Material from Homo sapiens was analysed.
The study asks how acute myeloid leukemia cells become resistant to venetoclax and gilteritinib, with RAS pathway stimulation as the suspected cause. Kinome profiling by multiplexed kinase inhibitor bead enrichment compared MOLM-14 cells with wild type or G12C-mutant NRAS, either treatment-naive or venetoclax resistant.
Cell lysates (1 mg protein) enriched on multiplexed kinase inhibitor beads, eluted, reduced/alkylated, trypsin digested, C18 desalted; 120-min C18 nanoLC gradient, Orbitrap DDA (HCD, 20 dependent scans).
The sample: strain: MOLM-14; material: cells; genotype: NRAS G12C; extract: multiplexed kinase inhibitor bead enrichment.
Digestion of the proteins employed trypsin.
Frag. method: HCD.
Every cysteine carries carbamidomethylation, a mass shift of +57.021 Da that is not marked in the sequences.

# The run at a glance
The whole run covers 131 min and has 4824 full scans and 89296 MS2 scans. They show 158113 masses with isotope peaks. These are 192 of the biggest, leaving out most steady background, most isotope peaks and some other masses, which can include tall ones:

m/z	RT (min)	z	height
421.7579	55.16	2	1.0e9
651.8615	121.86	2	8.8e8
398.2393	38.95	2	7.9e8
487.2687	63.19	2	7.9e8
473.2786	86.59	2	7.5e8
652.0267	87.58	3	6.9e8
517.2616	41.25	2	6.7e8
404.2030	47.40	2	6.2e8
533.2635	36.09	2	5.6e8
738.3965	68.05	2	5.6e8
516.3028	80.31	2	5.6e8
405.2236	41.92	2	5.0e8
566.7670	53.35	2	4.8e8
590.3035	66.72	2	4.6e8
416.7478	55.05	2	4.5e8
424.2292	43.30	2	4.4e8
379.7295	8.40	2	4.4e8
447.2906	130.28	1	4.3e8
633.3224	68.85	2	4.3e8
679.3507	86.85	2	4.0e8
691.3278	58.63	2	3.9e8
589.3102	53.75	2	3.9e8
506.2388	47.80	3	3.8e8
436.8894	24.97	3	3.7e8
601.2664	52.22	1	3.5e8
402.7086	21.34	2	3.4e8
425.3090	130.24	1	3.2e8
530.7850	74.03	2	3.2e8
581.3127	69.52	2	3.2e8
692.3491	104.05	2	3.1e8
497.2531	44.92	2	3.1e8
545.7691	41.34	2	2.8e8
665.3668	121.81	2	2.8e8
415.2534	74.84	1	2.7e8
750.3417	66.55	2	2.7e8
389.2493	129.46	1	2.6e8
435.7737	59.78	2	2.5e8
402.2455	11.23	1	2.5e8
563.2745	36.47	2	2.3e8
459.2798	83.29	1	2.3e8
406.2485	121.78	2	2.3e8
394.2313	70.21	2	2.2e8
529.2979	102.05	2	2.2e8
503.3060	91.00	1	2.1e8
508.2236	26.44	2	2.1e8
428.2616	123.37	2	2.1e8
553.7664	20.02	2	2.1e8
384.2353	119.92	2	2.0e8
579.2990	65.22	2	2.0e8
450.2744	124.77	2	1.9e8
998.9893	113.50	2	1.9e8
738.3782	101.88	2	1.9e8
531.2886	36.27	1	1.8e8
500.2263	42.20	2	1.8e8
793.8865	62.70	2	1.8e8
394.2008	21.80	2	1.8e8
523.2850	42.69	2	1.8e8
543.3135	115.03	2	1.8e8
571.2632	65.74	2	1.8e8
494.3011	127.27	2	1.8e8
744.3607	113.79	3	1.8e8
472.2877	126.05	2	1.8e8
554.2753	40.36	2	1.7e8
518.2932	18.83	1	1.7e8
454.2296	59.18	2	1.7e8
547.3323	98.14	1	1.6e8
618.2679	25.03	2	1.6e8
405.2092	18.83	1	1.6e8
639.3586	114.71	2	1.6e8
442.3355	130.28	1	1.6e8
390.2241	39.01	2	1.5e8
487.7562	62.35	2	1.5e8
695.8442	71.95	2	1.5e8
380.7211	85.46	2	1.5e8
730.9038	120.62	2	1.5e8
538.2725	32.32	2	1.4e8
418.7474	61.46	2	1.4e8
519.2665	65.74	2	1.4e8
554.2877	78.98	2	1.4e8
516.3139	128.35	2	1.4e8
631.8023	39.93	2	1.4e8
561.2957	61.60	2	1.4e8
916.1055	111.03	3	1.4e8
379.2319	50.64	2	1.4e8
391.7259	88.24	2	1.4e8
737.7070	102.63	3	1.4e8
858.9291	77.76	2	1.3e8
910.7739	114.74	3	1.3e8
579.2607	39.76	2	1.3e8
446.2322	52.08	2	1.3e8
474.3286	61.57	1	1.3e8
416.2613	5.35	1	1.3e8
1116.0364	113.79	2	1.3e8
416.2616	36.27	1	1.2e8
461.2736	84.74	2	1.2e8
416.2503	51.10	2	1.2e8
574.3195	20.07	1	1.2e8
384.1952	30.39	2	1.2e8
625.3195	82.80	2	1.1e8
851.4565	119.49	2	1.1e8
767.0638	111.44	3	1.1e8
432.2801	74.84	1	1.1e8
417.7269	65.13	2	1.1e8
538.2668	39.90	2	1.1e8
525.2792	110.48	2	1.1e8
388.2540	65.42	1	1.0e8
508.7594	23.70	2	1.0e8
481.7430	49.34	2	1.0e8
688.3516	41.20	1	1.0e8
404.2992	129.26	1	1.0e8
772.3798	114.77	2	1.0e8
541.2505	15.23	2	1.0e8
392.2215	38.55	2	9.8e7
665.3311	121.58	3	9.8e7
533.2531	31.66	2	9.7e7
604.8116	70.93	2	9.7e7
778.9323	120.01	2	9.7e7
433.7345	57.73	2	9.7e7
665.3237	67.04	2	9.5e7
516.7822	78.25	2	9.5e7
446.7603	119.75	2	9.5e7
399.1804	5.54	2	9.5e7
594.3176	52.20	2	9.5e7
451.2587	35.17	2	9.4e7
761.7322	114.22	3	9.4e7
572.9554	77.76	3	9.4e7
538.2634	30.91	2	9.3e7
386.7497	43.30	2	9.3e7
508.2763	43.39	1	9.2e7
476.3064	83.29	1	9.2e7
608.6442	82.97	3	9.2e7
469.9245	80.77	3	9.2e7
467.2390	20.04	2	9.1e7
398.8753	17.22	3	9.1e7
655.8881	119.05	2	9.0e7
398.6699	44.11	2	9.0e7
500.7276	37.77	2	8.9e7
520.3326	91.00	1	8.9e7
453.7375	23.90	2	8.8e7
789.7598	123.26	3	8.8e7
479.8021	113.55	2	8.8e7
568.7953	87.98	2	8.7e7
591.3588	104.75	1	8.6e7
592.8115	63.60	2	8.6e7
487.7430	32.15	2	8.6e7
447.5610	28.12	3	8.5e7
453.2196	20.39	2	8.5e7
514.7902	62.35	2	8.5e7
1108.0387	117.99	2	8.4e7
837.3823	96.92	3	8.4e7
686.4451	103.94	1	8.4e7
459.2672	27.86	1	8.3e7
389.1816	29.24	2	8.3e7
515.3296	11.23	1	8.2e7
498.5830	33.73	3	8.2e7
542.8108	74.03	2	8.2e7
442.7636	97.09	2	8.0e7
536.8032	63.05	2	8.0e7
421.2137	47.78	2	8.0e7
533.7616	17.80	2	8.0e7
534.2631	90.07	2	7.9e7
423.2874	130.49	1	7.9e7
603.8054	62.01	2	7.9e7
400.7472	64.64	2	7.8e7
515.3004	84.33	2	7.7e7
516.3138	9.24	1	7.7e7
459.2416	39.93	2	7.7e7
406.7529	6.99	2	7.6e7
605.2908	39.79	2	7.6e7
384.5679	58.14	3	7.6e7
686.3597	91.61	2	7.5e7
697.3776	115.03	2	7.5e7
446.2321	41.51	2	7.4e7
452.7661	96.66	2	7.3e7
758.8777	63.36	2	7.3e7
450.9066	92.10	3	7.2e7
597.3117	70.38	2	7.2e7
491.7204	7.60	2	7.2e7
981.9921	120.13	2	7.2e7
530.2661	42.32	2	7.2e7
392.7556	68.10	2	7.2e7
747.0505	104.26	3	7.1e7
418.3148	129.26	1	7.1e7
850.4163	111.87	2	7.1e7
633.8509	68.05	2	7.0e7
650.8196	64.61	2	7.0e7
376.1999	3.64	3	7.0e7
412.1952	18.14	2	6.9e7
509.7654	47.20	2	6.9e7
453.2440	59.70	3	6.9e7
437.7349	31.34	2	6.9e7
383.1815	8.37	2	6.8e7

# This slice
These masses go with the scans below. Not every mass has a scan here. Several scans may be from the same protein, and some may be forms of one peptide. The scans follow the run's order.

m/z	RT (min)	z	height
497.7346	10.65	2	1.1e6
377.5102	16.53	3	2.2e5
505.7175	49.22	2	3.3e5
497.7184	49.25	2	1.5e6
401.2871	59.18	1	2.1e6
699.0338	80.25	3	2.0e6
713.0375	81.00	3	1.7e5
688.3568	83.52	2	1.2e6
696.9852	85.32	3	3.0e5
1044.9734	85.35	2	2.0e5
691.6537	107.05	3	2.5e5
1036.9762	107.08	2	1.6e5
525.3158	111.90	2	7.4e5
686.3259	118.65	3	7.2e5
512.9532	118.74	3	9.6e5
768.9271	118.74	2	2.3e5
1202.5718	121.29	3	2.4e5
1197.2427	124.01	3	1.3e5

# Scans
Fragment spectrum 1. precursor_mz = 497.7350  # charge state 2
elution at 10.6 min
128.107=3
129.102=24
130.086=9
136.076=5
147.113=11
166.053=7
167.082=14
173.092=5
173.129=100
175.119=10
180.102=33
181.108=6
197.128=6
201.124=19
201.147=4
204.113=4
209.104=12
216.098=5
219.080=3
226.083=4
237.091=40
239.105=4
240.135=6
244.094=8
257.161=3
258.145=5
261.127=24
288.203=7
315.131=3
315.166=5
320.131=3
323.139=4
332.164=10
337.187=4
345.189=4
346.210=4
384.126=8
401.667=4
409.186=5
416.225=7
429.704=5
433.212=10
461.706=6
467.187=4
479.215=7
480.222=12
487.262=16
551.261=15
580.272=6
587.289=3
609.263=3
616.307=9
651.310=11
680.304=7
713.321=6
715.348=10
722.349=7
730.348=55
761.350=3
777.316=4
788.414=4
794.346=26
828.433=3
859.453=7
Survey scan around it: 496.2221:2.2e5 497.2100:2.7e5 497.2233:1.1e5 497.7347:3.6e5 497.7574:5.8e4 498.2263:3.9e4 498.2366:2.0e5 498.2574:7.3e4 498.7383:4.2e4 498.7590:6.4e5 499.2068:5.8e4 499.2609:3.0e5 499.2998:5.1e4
Leading candidate: TVNEAASM[Oxidation]R - 99%
From: Insulin-like growth factor 1 receptor (IGF1R, P08069)
Ion assignments:
a2 173.129
y7-CH4SO 730.348
y7 794.346
b2 201.124
y5-CH4SO 487.262
y5 551.261
y4 480.222
y1 175.119
y6-CH4SO 616.307
y6 680.304
y4-CH4SO 416.225
y3 409.186
b3 315.166
y7-NH3 777.316
y3-CH4SO 345.189
int(NEA) 315.131

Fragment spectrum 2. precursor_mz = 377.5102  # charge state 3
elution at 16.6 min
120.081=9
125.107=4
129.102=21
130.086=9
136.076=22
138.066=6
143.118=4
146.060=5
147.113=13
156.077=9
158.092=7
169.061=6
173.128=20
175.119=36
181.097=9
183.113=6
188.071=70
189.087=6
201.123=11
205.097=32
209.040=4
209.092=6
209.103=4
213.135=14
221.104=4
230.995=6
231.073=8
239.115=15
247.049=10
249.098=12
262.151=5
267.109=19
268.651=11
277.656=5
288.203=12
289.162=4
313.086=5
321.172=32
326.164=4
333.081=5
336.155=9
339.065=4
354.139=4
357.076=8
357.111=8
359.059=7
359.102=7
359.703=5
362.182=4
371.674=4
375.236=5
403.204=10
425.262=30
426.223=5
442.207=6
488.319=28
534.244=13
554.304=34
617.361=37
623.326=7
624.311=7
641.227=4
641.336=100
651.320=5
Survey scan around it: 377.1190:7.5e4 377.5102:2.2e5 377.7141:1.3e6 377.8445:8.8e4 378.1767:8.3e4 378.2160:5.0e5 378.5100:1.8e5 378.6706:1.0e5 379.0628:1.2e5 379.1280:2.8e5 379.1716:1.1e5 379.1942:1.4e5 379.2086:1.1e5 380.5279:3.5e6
Leading candidate: QPYAHMNGGR - 90%
From: Insulin-like growth factor 1 receptor (IGF1R, P08069)
Ion assignments:
y1 175.119
imm. Y 136.076
y5 534.244
y4 403.204
y6²⁺ 336.155
y1-NH3 158.092
b4-H2O 442.207
b2-NH3 209.092
y3 289.162
y7²⁺ 371.674

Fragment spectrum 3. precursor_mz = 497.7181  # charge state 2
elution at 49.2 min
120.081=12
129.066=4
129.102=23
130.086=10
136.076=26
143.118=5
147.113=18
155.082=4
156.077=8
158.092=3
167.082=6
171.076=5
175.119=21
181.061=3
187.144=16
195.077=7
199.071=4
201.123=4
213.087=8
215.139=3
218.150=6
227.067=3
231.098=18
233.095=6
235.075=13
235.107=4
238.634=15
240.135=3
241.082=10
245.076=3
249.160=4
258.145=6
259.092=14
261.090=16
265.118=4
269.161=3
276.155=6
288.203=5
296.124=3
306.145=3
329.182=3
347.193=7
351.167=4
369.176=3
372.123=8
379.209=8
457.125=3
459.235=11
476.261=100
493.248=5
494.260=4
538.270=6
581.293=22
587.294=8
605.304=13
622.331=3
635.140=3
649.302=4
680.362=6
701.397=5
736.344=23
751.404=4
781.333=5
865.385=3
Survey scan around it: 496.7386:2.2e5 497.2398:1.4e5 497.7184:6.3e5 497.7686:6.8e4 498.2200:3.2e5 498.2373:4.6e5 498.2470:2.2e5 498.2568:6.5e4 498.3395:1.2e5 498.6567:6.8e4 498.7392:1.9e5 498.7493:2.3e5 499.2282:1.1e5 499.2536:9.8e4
Leading candidate: EEMEPGFR - 99%
From: Insulin-like growth factor 1 receptor (IGF1R, P08069)
Ion assignments:
y4 476.261
y6 736.344
y1 175.119
a2 231.098
int(EM) 261.090
y4²⁺ 238.634
b2 259.092
y5 605.304
imm. F 120.081
y4-NH3 459.235
b2-H2O 241.082
b3-H2O 372.123
y5-H2O 587.294
y3 379.209
int(EM-CO) 233.095
int(PG) 155.082
y7 865.385
y1-NH3 158.092
Probably co-isolated: EDAVSFAEK/2 at m/z 498.24, with y1 147.113, b2 245.076, y2 276.155, y3 347.193, y4 494.260, y5 581.293, y6 680.362

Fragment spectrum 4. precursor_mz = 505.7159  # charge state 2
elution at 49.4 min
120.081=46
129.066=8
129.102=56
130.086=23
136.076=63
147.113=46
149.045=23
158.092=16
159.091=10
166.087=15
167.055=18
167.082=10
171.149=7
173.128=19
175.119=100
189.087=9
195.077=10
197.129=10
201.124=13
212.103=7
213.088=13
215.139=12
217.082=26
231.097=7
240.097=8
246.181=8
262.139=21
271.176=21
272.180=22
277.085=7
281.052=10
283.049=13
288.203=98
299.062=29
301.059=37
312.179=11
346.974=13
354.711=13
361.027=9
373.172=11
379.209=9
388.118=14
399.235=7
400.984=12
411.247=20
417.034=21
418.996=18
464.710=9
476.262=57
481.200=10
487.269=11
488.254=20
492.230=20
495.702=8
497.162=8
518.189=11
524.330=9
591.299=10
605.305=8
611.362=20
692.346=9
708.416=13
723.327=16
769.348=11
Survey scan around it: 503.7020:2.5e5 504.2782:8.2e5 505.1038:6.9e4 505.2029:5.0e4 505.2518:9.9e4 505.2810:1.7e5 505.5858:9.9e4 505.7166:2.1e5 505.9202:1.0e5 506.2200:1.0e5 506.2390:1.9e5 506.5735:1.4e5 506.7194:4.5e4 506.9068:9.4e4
Against scan 3, the neutral mass is about 16.00 Da heavier. The peaks in common include scan 3's y1, y3, y4 and y5.
Leading candidate: EEM[Oxidation]EPGFR - 98%
From: Insulin-like growth factor 1 receptor (IGF1R, P08069)
Ion assignments:
y1 175.119
y4 476.262
imm. F 120.081
y1-NH3 158.092
b3-H2O 388.118
y3 379.209
y5 605.305
a2 231.097
Probably co-isolated: QEYDESGPSIVHR/3 at m/z 506.24, with y2 312.179, y3 411.247, y4 524.330, y5 611.362, y6 708.416

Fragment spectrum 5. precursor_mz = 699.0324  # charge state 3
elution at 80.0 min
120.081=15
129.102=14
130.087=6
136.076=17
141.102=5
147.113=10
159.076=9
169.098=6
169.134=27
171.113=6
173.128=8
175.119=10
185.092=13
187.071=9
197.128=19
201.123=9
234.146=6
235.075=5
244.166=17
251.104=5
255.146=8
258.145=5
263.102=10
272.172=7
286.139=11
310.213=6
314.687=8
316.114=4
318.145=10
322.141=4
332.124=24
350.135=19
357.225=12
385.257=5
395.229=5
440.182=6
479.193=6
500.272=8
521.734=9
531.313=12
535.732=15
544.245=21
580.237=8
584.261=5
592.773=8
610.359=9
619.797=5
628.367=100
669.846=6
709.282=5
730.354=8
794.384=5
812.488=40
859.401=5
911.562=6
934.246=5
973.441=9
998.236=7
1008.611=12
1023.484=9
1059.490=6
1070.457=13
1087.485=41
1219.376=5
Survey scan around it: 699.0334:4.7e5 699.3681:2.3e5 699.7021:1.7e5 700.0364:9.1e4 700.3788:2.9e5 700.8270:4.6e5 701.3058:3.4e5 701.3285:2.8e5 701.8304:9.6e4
Leading candidate: SLRPEM[Oxidation]ENNPVLAPPSLSK - 99%
From: Insulin-like growth factor 1 receptor (IGF1R, P08069)
Ion assignments:
y6 628.367
b9 1087.485
y8 812.488
int(PV-CO) 169.134
b9²⁺ 544.245
int(PV) 197.128
b9-NH3²⁺ 535.732
y1-H2O 129.102
b9-NH3 1070.457
int(PS) 185.092
b3 357.225
y5 531.313
y10 1008.611
y1 147.113
b2 201.123
y6-H2O 610.359
b8 973.441
b9-CH4SO 1023.484
a2 173.128
y6²⁺ 314.687
b10²⁺ 592.773
b6 730.354
y9 911.562
y2 234.146
int(AP) 169.098
int(PVL) 310.213
a9 1059.490
y1-NH3 130.087
int(PPSL) 395.229
b10-NH3²⁺ 584.261
int(AP-CO) 141.102
b7 859.401

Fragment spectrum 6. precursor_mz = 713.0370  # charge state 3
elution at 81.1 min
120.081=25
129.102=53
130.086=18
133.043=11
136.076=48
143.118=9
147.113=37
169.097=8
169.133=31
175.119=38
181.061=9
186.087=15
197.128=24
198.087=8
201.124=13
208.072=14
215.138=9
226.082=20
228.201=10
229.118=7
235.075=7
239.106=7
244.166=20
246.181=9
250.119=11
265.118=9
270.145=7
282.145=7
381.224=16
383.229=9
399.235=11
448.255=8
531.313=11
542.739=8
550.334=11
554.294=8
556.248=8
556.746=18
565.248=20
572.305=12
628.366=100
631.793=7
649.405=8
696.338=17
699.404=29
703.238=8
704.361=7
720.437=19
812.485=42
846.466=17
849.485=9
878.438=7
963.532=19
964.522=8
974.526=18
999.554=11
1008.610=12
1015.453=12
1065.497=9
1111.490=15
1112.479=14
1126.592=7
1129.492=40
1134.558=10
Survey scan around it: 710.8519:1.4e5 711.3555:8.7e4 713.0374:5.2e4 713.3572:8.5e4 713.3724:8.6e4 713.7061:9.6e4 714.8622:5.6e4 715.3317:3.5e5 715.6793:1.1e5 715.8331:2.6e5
Leading candidate: [Acetyl]-SLRPEM[Oxidation]ENNPVLAPPSLSK - 30%
From: Insulin-like growth factor 1 receptor (IGF1R, P08069), if the peptide is right
Ion assignments:
y6 628.366
y1-H2O 129.102
y8 812.485
b9 1129.492
y1 147.113
y7 699.404
b9²⁺ 565.248
y1-NH3 130.086
b3-H2O 381.224
b9-H2O 1111.490
y10 1008.610
b8 1015.453
y5 531.313
b3 399.235
a2 215.138
b9-CH4SO 1065.497
b9-H2O²⁺ 556.248
int(PPS) 282.145

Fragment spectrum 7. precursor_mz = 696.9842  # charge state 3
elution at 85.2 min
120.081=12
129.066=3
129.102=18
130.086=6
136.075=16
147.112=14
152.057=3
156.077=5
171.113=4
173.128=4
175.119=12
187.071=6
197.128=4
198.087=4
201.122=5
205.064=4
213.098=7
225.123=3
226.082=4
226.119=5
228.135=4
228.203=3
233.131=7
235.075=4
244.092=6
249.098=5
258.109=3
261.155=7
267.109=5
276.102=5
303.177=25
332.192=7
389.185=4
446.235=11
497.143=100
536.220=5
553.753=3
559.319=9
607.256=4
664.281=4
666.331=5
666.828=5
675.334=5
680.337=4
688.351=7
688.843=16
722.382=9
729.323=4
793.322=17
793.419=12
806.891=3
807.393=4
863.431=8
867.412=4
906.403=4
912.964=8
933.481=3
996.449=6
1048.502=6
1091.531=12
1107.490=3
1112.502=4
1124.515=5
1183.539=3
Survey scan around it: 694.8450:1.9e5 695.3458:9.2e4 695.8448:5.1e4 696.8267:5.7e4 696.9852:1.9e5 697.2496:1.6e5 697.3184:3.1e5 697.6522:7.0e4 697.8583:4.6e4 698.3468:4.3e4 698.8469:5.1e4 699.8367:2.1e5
Leading candidate: MIQM[Dioxidation]AGEIADGM[Oxidation]AYLNANK - 50%; else M[Dioxidation]IQMAGEIADGM[Oxidation]AYLNANK - 35%
Too few site-determining ions to place the modification firmly.
From: Insulin-like growth factor 1 receptor (IGF1R, P08069)
Ion assignments (top candidate):
y1-H2O 129.102
b7 793.322
imm. Y 136.075
y1 147.112
y7 793.419
y4 446.235
y6 722.382
y5 559.319
y3 332.192
y2 261.155
int(ADG) 244.092
y1-NH3 130.086
y10-CH4SO 1048.502
b4 536.220
int(GM[Oxidation]A) 276.102
b5 607.256
b6 664.281
y10 1112.502
b8 906.403
y11 1183.539
int(AGE) 258.109
y9-CH4SO 933.481

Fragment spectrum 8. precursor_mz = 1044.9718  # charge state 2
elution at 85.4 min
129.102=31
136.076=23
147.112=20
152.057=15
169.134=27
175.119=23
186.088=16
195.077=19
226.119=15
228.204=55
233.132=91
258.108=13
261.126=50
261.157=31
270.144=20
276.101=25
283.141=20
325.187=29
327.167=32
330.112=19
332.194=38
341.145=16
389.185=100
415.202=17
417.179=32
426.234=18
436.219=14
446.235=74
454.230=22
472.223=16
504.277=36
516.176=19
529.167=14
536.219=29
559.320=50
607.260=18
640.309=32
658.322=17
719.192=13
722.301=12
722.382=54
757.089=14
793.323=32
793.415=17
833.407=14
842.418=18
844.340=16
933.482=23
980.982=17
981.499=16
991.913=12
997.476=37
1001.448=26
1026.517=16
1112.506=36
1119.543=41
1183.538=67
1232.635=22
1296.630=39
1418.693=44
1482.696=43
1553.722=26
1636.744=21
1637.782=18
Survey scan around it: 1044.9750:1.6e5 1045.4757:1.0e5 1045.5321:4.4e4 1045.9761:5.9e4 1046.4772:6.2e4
Leading candidate: MIQM[Dioxidation]AGEIADGM[Oxidation]AYLNANK - 75%; else M[Dioxidation]IQMAGEIADGM[Oxidation]AYLNANK - 10%
Too few site-determining ions to place the modification firmly.
From: Insulin-like growth factor 1 receptor (IGF1R, P08069)
Ion assignments (top candidate):
y4 446.235
y11 1183.538
y6 722.382
y5 559.320
y14-CH4SO 1418.693
y14 1482.696
y11-CH4SO 1119.543
y12 1296.630
y3 332.194
y9 997.476
y10 1112.506
y12-NH3²⁺ 640.309
b7 793.323
y2 261.157
y1-H2O 129.102
b4 536.219
y15 1553.722
int(GM[Oxidation]A) 276.101
y9-CH4SO 933.482
imm. Y 136.076
y1 147.112
b5 607.260
y7 793.415
int(AGE) 258.108

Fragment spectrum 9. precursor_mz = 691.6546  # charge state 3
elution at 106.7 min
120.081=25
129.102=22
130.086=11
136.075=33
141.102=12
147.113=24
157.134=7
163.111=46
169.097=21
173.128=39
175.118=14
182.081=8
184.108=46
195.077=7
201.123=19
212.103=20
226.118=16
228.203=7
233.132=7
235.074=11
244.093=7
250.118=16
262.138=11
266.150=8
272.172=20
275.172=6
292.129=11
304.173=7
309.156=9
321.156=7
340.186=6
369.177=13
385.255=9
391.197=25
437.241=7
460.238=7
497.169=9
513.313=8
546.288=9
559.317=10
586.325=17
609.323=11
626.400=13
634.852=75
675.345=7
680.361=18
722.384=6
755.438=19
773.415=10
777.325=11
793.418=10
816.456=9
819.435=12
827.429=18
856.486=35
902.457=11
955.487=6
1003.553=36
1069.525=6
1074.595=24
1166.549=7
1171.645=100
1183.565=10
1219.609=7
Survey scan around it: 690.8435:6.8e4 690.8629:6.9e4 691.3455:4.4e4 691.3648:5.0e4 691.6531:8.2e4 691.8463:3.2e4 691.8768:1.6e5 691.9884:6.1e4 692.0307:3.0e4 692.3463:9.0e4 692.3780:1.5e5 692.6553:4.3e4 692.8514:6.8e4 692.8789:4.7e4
Leading candidate: MIQM[Oxidation]AGEIADGM[Oxidation]AYLNANK - 80%; else M[Oxidation]IQMAGEIADGM[Oxidation]AYLNANK - 10%
Too few site-determining ions to place the modification firmly.
From: Insulin-like growth factor 1 receptor (IGF1R, P08069)
Ion assignments (top candidate):
imm. Y 136.075
y1 147.113
y1-H2O 129.102
y1-NH3 130.086
b7 777.325
y5 559.317
y7 793.418
y6 722.384
Probably co-isolated: NPPAFTELQLPR/2 at m/z 691.88, with y1 175.118, b2 212.103, y2 272.172, b3 309.156, y3 385.255, y4 513.313, y5 626.400, y6 755.438, y7 856.486, y8 1003.553, y9 1074.595, y10 1171.645

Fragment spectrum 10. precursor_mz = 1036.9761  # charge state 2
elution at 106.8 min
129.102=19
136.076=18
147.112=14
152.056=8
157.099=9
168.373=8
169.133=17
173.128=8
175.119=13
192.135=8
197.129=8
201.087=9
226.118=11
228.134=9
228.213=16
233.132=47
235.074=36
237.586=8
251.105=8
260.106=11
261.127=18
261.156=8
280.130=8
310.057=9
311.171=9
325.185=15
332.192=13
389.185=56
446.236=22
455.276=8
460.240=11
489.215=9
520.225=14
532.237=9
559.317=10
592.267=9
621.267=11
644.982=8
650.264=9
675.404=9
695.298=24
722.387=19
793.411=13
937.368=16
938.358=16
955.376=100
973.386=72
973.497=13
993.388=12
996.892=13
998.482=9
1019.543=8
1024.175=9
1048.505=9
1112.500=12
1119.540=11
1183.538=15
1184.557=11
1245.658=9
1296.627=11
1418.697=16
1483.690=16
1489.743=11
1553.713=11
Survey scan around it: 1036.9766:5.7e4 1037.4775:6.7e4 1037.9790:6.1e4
Leading candidate: M[Oxidation]IQMAGEIADGM[Oxidation]AYLNANK - 99%
From: Insulin-like growth factor 1 receptor (IGF1R, P08069)
Ion assignments:
b3 389.185
a2 233.132
y4 446.236
y1-H2O 129.102
y6 722.387
imm. Y 136.076
b2 261.127
y14-CH4SO 1418.697
b3-CH4SO 325.185
y11 1183.538
y1 147.112
b4 520.225
y3 332.192
y7 793.411
y10 1112.500
y15 1553.713
y11-CH4SO 1119.540
int(MAG) 260.106
y12 1296.627
y5 559.317
y10-CH4SO 1048.505
y11²⁺ 592.267
b2-CH4SO 197.129
y2 261.156

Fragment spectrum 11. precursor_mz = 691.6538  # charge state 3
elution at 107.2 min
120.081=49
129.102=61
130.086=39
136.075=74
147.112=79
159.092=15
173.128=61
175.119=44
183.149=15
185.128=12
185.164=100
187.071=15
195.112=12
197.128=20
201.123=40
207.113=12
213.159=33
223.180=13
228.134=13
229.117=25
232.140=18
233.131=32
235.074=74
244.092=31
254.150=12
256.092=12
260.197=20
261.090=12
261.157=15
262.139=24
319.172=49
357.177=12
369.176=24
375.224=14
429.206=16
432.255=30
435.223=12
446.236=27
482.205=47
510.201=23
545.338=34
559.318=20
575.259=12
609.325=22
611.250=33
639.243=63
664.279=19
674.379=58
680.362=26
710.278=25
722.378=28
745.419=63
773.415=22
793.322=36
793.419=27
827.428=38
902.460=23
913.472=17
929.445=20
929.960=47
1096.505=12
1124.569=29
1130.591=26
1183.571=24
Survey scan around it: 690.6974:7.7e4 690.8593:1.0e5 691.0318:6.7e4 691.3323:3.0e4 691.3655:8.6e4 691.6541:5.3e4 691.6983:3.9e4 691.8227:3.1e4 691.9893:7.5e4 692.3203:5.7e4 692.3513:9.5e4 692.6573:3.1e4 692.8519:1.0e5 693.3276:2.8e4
Same neutral mass as scan 10, at another charge and at about the same time. A modification may sit on another residue here, which would move the fragments between the two sites. The peaks in common include that scan's y1, y2, y4, y5, y6 and y7.
Leading candidate: M[Oxidation]IQM[Oxidation]AGEIADGMAYLNANK - 99%
From: Insulin-like growth factor 1 receptor (IGF1R, P08069)
Ion assignments:
y1 147.112
imm. Y 136.075
y1-H2O 129.102
y1-NH3 130.086
b7 793.322
a2 233.131
int(ADG) 244.092
y6 722.378
y7 793.419
y4 446.236
b2-CH4SO 197.128
y5 559.318
b6 664.279
y4-NH3 429.206
y2 261.157
int(IADG) 357.177
y10 1096.505
Probably co-isolated: SLNNQFASFIDK/2 at m/z 692.35, with b2 201.123, y2 262.139, y3 375.224, y5 609.325, y6 680.362, y7 827.428, y10 1183.571

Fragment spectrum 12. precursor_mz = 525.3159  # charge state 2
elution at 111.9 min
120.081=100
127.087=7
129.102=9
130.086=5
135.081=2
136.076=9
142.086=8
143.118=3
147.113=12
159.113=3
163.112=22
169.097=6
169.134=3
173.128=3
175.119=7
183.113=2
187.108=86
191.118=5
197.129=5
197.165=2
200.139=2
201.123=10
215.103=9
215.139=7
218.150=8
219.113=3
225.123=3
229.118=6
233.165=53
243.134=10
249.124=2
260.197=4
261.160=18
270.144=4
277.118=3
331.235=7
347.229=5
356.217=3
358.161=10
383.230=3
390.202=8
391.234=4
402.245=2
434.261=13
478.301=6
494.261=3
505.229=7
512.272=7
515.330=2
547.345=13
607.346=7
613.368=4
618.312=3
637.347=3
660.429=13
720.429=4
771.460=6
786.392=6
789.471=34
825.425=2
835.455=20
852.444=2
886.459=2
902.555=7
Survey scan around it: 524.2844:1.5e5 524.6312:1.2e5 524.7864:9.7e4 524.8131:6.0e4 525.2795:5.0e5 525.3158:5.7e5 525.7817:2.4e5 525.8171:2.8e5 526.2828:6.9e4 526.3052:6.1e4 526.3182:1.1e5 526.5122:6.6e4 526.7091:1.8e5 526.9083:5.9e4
Leading candidate: FLEIISSIK - 99%
From: Insulin-like growth factor 1 receptor (IGF1R, P08069)
Ion assignments:
imm. F 120.081
a2 233.165
y7 789.471
b2 261.160
y4 434.261
y6 660.429
y5 547.345
y1 147.113
int(IS) 201.123
int(LE) 243.134
y1-H2O 129.102
b3 390.202
y8 902.555
int(LE-CO) 215.139
y7-H2O 771.460
y3 347.229
y1-NH3 130.086
y2 260.197
int(IS-CO) 173.128
int(LEI) 356.217
int(LE-H2O) 225.123
int(IS-H2O) 183.113

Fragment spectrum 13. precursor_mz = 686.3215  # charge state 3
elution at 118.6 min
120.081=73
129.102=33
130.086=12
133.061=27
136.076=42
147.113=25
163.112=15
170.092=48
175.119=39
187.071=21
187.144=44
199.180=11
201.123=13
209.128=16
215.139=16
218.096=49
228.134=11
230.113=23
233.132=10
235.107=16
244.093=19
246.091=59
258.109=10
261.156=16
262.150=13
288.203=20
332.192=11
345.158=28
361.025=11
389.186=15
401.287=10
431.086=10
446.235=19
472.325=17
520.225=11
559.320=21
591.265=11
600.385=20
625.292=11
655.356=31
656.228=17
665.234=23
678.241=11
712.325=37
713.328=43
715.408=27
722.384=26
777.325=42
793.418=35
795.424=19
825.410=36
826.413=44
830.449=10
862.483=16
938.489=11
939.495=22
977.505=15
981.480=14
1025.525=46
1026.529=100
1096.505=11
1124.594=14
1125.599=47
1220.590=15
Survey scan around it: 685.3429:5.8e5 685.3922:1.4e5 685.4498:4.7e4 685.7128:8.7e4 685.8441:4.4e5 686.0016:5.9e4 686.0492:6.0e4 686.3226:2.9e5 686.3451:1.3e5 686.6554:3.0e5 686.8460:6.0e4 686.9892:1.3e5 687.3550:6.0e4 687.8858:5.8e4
Relative to scan 10, the neutral mass is about 15.99 Da lighter. Shared peaks include that scan's b4, y1, y2, y3, y4, y5, y6 and y7. Shifted by that mass: that scan's y10 to 1096.505.
Leading candidate: M[Oxidation]IQMAGEIADGMAYLNANK - 85%; else MIQM[Oxidation]AGEIADGMAYLNANK - 15%
Too few site-determining ions to place the modification firmly.
From: Insulin-like growth factor 1 receptor (IGF1R, P08069)
Ion assignments (top candidate):
b8-CH4SO 826.413
b7-CH4SO 713.328
imm. Y 136.076
b7 777.325
y7 793.418
y1-H2O 129.102
y6 722.384
y1 147.113
y5 559.320
int(ADG) 244.093
y4 446.235
y2 261.156
b3 389.186
y9 981.480
y1-NH3 130.086
y3 332.192
y10 1096.505
b4 520.225
b5 591.265
int(AGE) 258.109
a2 233.132
Probably co-isolated: NMVSILSSFESR/2 at m/z 685.34, with y1 175.119, b2 246.091, y2 262.150, b3 345.158, y5 625.292, y6 712.325, y7 825.410, y8 938.489, y9 1025.525, y10 1124.594

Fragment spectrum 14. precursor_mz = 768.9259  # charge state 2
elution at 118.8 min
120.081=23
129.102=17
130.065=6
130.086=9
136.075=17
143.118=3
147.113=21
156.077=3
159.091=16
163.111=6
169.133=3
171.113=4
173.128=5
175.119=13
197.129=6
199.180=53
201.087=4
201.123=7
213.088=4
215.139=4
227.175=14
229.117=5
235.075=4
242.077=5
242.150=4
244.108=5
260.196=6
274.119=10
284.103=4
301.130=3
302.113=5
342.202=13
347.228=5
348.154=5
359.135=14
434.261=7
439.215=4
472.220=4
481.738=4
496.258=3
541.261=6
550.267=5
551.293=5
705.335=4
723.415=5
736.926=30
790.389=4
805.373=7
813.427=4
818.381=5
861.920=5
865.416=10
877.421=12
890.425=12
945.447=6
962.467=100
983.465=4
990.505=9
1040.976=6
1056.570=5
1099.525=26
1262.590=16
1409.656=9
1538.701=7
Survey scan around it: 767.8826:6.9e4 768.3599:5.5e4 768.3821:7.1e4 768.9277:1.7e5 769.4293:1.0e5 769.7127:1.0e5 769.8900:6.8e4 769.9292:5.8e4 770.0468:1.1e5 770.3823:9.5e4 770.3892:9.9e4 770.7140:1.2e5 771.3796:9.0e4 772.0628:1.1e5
Against scan 12, the neutral mass is about 487.22 Da heavier. Shared peaks include scan 12's y1, y2, y3 and y4. Moved by the same mass: scan 12's b3 to 877.421 (b7 here).
Leading candidate: M[Oxidation]RPSFLEIISSIK - 90%
From: Insulin-like growth factor 1 receptor (IGF1R, P08069)
Ion assignments:
parent-CH4SO²⁺ 736.926
imm. F 120.081
y1 147.113
y1-H2O 129.102
b7 877.421
b8 990.505
y1-NH3 130.086
y4 434.261
y2 260.196
y3 347.228
b7²⁺ 439.215
b7-CH4SO 813.427
Probably co-isolated: LIDWGLAEFYHPGQEYNVR/3 at m/z 769.71, with y1 175.119, b2 227.175, b3 342.202, y4 551.293, y7 865.416, y8 962.467, y9 1099.525, y10 1262.590, y11 1409.656, y12 1538.701

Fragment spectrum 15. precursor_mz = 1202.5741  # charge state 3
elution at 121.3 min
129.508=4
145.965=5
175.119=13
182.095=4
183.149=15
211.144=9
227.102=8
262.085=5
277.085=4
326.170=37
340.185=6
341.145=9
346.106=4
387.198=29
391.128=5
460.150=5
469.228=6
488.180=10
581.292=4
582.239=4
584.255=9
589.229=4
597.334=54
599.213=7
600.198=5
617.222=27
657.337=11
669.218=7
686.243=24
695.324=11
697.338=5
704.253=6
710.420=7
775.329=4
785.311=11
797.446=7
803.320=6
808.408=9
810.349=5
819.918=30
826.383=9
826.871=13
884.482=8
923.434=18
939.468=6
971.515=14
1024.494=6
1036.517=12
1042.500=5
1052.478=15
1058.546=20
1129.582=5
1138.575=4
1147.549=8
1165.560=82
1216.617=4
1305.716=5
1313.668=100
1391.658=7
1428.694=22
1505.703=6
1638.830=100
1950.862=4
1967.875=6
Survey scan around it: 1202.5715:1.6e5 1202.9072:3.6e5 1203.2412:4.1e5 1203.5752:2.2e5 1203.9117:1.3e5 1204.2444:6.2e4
Leading candidate: LPEPEELDLEPENM[Oxidation]ESVPLDPSASSSSLPLPDR - 98%
From: Insulin-like growth factor 1 receptor (IGF1R, P08069)
Ion assignments:
y16 1638.830
y13 1313.668
b10 1165.560
y5 597.334
int(PLD) 326.170
y16²⁺ 819.918
y3 387.198
int(PENM[Oxidation]E) 617.222
y14 1428.694
y10 1058.546
b8 923.434
a2 183.149
y9 971.515
y1 175.119
b9 1036.517
y13²⁺ 657.337
b6 695.324
int(PENM[Oxidation]) 488.180
b2 211.144
int(PEN) 341.145
int(PEELD) 584.255
b7 808.408
int(PE) 227.102
b10-H2O 1147.549
y8 884.482
b12 1391.658
y7 797.446
y6 710.420
b17 1967.875
b3 340.185
b13 1505.703
int(PENM[Oxidation]ES) 704.253
int(PEEL) 469.228
int(NM[Oxidation]) 262.085
y11 1129.582
int(ENM[Oxidation]) 391.128
int(PEELDL) 697.338
y20-NH3²⁺ 1042.500
b17-NH3 1950.862
y12 1216.617
int(M[Oxidation]E) 277.085
int(PEPEE) 582.239
int(PLDPSA) 581.292

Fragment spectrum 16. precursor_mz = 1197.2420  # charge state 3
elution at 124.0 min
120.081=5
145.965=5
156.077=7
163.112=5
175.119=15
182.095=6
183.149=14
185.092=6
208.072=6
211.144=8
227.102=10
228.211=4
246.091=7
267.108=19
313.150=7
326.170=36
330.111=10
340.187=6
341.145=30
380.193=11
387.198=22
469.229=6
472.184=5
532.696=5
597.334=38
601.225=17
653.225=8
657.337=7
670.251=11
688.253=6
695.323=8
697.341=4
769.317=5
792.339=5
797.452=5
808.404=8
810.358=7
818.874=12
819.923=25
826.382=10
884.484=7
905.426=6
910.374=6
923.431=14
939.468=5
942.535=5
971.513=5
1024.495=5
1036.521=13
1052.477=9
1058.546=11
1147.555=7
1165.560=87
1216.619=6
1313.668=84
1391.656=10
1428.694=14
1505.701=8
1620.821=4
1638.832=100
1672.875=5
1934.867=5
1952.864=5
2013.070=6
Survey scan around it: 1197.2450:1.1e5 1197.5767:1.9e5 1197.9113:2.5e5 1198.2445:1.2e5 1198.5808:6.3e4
Against scan 15, this peptide measures about 16.00 Da lighter. Shared peaks include that scan's y9, y10, y12, y13, y13²⁺, y14, y16 and y16²⁺.
Leading candidate: LPEPEELDLEPENMESVPLDPSASSSSLPLPDR - 98%
From: Insulin-like growth factor 1 receptor (IGF1R, P08069)
Ion assignments:
y16 1638.832
b10 1165.560
y13 1313.668
y5 597.334
int(PLD) 326.170
int(PEN) 341.145
y16²⁺ 819.923
y3 387.198
int(PENME) 601.225
y1 175.119
a2 183.149
y14 1428.694
b8 923.431
b9 1036.521
y10 1058.546
int(PE) 227.102
b12 1391.656
b6 695.323
b13 1505.701
b7 808.404
b2 211.144
int(NM) 246.091
y8 884.484
y13²⁺ 657.337
b10-H2O 1147.555
int(PEEL) 469.229
b8-H2O 905.426
int(PS) 185.092
b3 340.187
y12 1216.619
y7 797.452
int(PENM) 472.184
y9 971.513
b17-NH3 1934.867
int(PEELDL) 697.341
y16-H2O 1620.821

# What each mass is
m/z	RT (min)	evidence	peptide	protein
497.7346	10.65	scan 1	TVNEAASM[Oxidation]R	IGF1R
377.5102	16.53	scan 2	QPYAHMNGGR	IGF1R
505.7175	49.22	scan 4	EEM[Oxidation]EPGFR	IGF1R
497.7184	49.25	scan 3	EEMEPGFR	IGF1R
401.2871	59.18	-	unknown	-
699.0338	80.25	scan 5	SLRPEM[Oxidation]ENNPVLAPPSLSK	IGF1R
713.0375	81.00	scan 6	[Acetyl]-SLRPEM[Oxidation]ENNPVLAPPSLSK (only a guess)	IGF1R, if the peptide is right
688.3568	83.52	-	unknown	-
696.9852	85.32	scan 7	MIQM[Dioxidation]AGEIADGM[Oxidation]AYLNANK (site uncertain)	IGF1R
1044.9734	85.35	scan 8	MIQM[Dioxidation]AGEIADGM[Oxidation]AYLNANK (site uncertain)	IGF1R
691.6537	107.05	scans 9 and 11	M[Oxidation]IQM[Oxidation]AGEIADGMAYLNANK	IGF1R
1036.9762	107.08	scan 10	M[Oxidation]IQMAGEIADGM[Oxidation]AYLNANK	IGF1R
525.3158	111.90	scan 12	FLEIISSIK	IGF1R
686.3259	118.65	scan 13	M[Oxidation]IQMAGEIADGMAYLNANK (site uncertain)	IGF1R
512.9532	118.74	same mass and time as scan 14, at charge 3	M[Oxidation]RPSFLEIISSIK	IGF1R
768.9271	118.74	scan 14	M[Oxidation]RPSFLEIISSIK	IGF1R
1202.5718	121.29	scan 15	LPEPEELDLEPENM[Oxidation]ESVPLDPSASSSSLPLPDR	IGF1R
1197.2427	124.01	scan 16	LPEPEELDLEPENMESVPLDPSASSSSLPLPDR	IGF1R

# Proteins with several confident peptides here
- Scans 1, 2, 3, 4, 5, 7, 8, 9, 10, 11, 12, 13, 14, 15 and 16: 8 peptides of Insulin-like growth factor 1 receptor (IGF1R, P08069). These scans cover residues 1034-1042, 1093-1130, 1255-1275, 1287-1319 and 1344-1353 of its 1367 residues. Scan 6 may belong here too.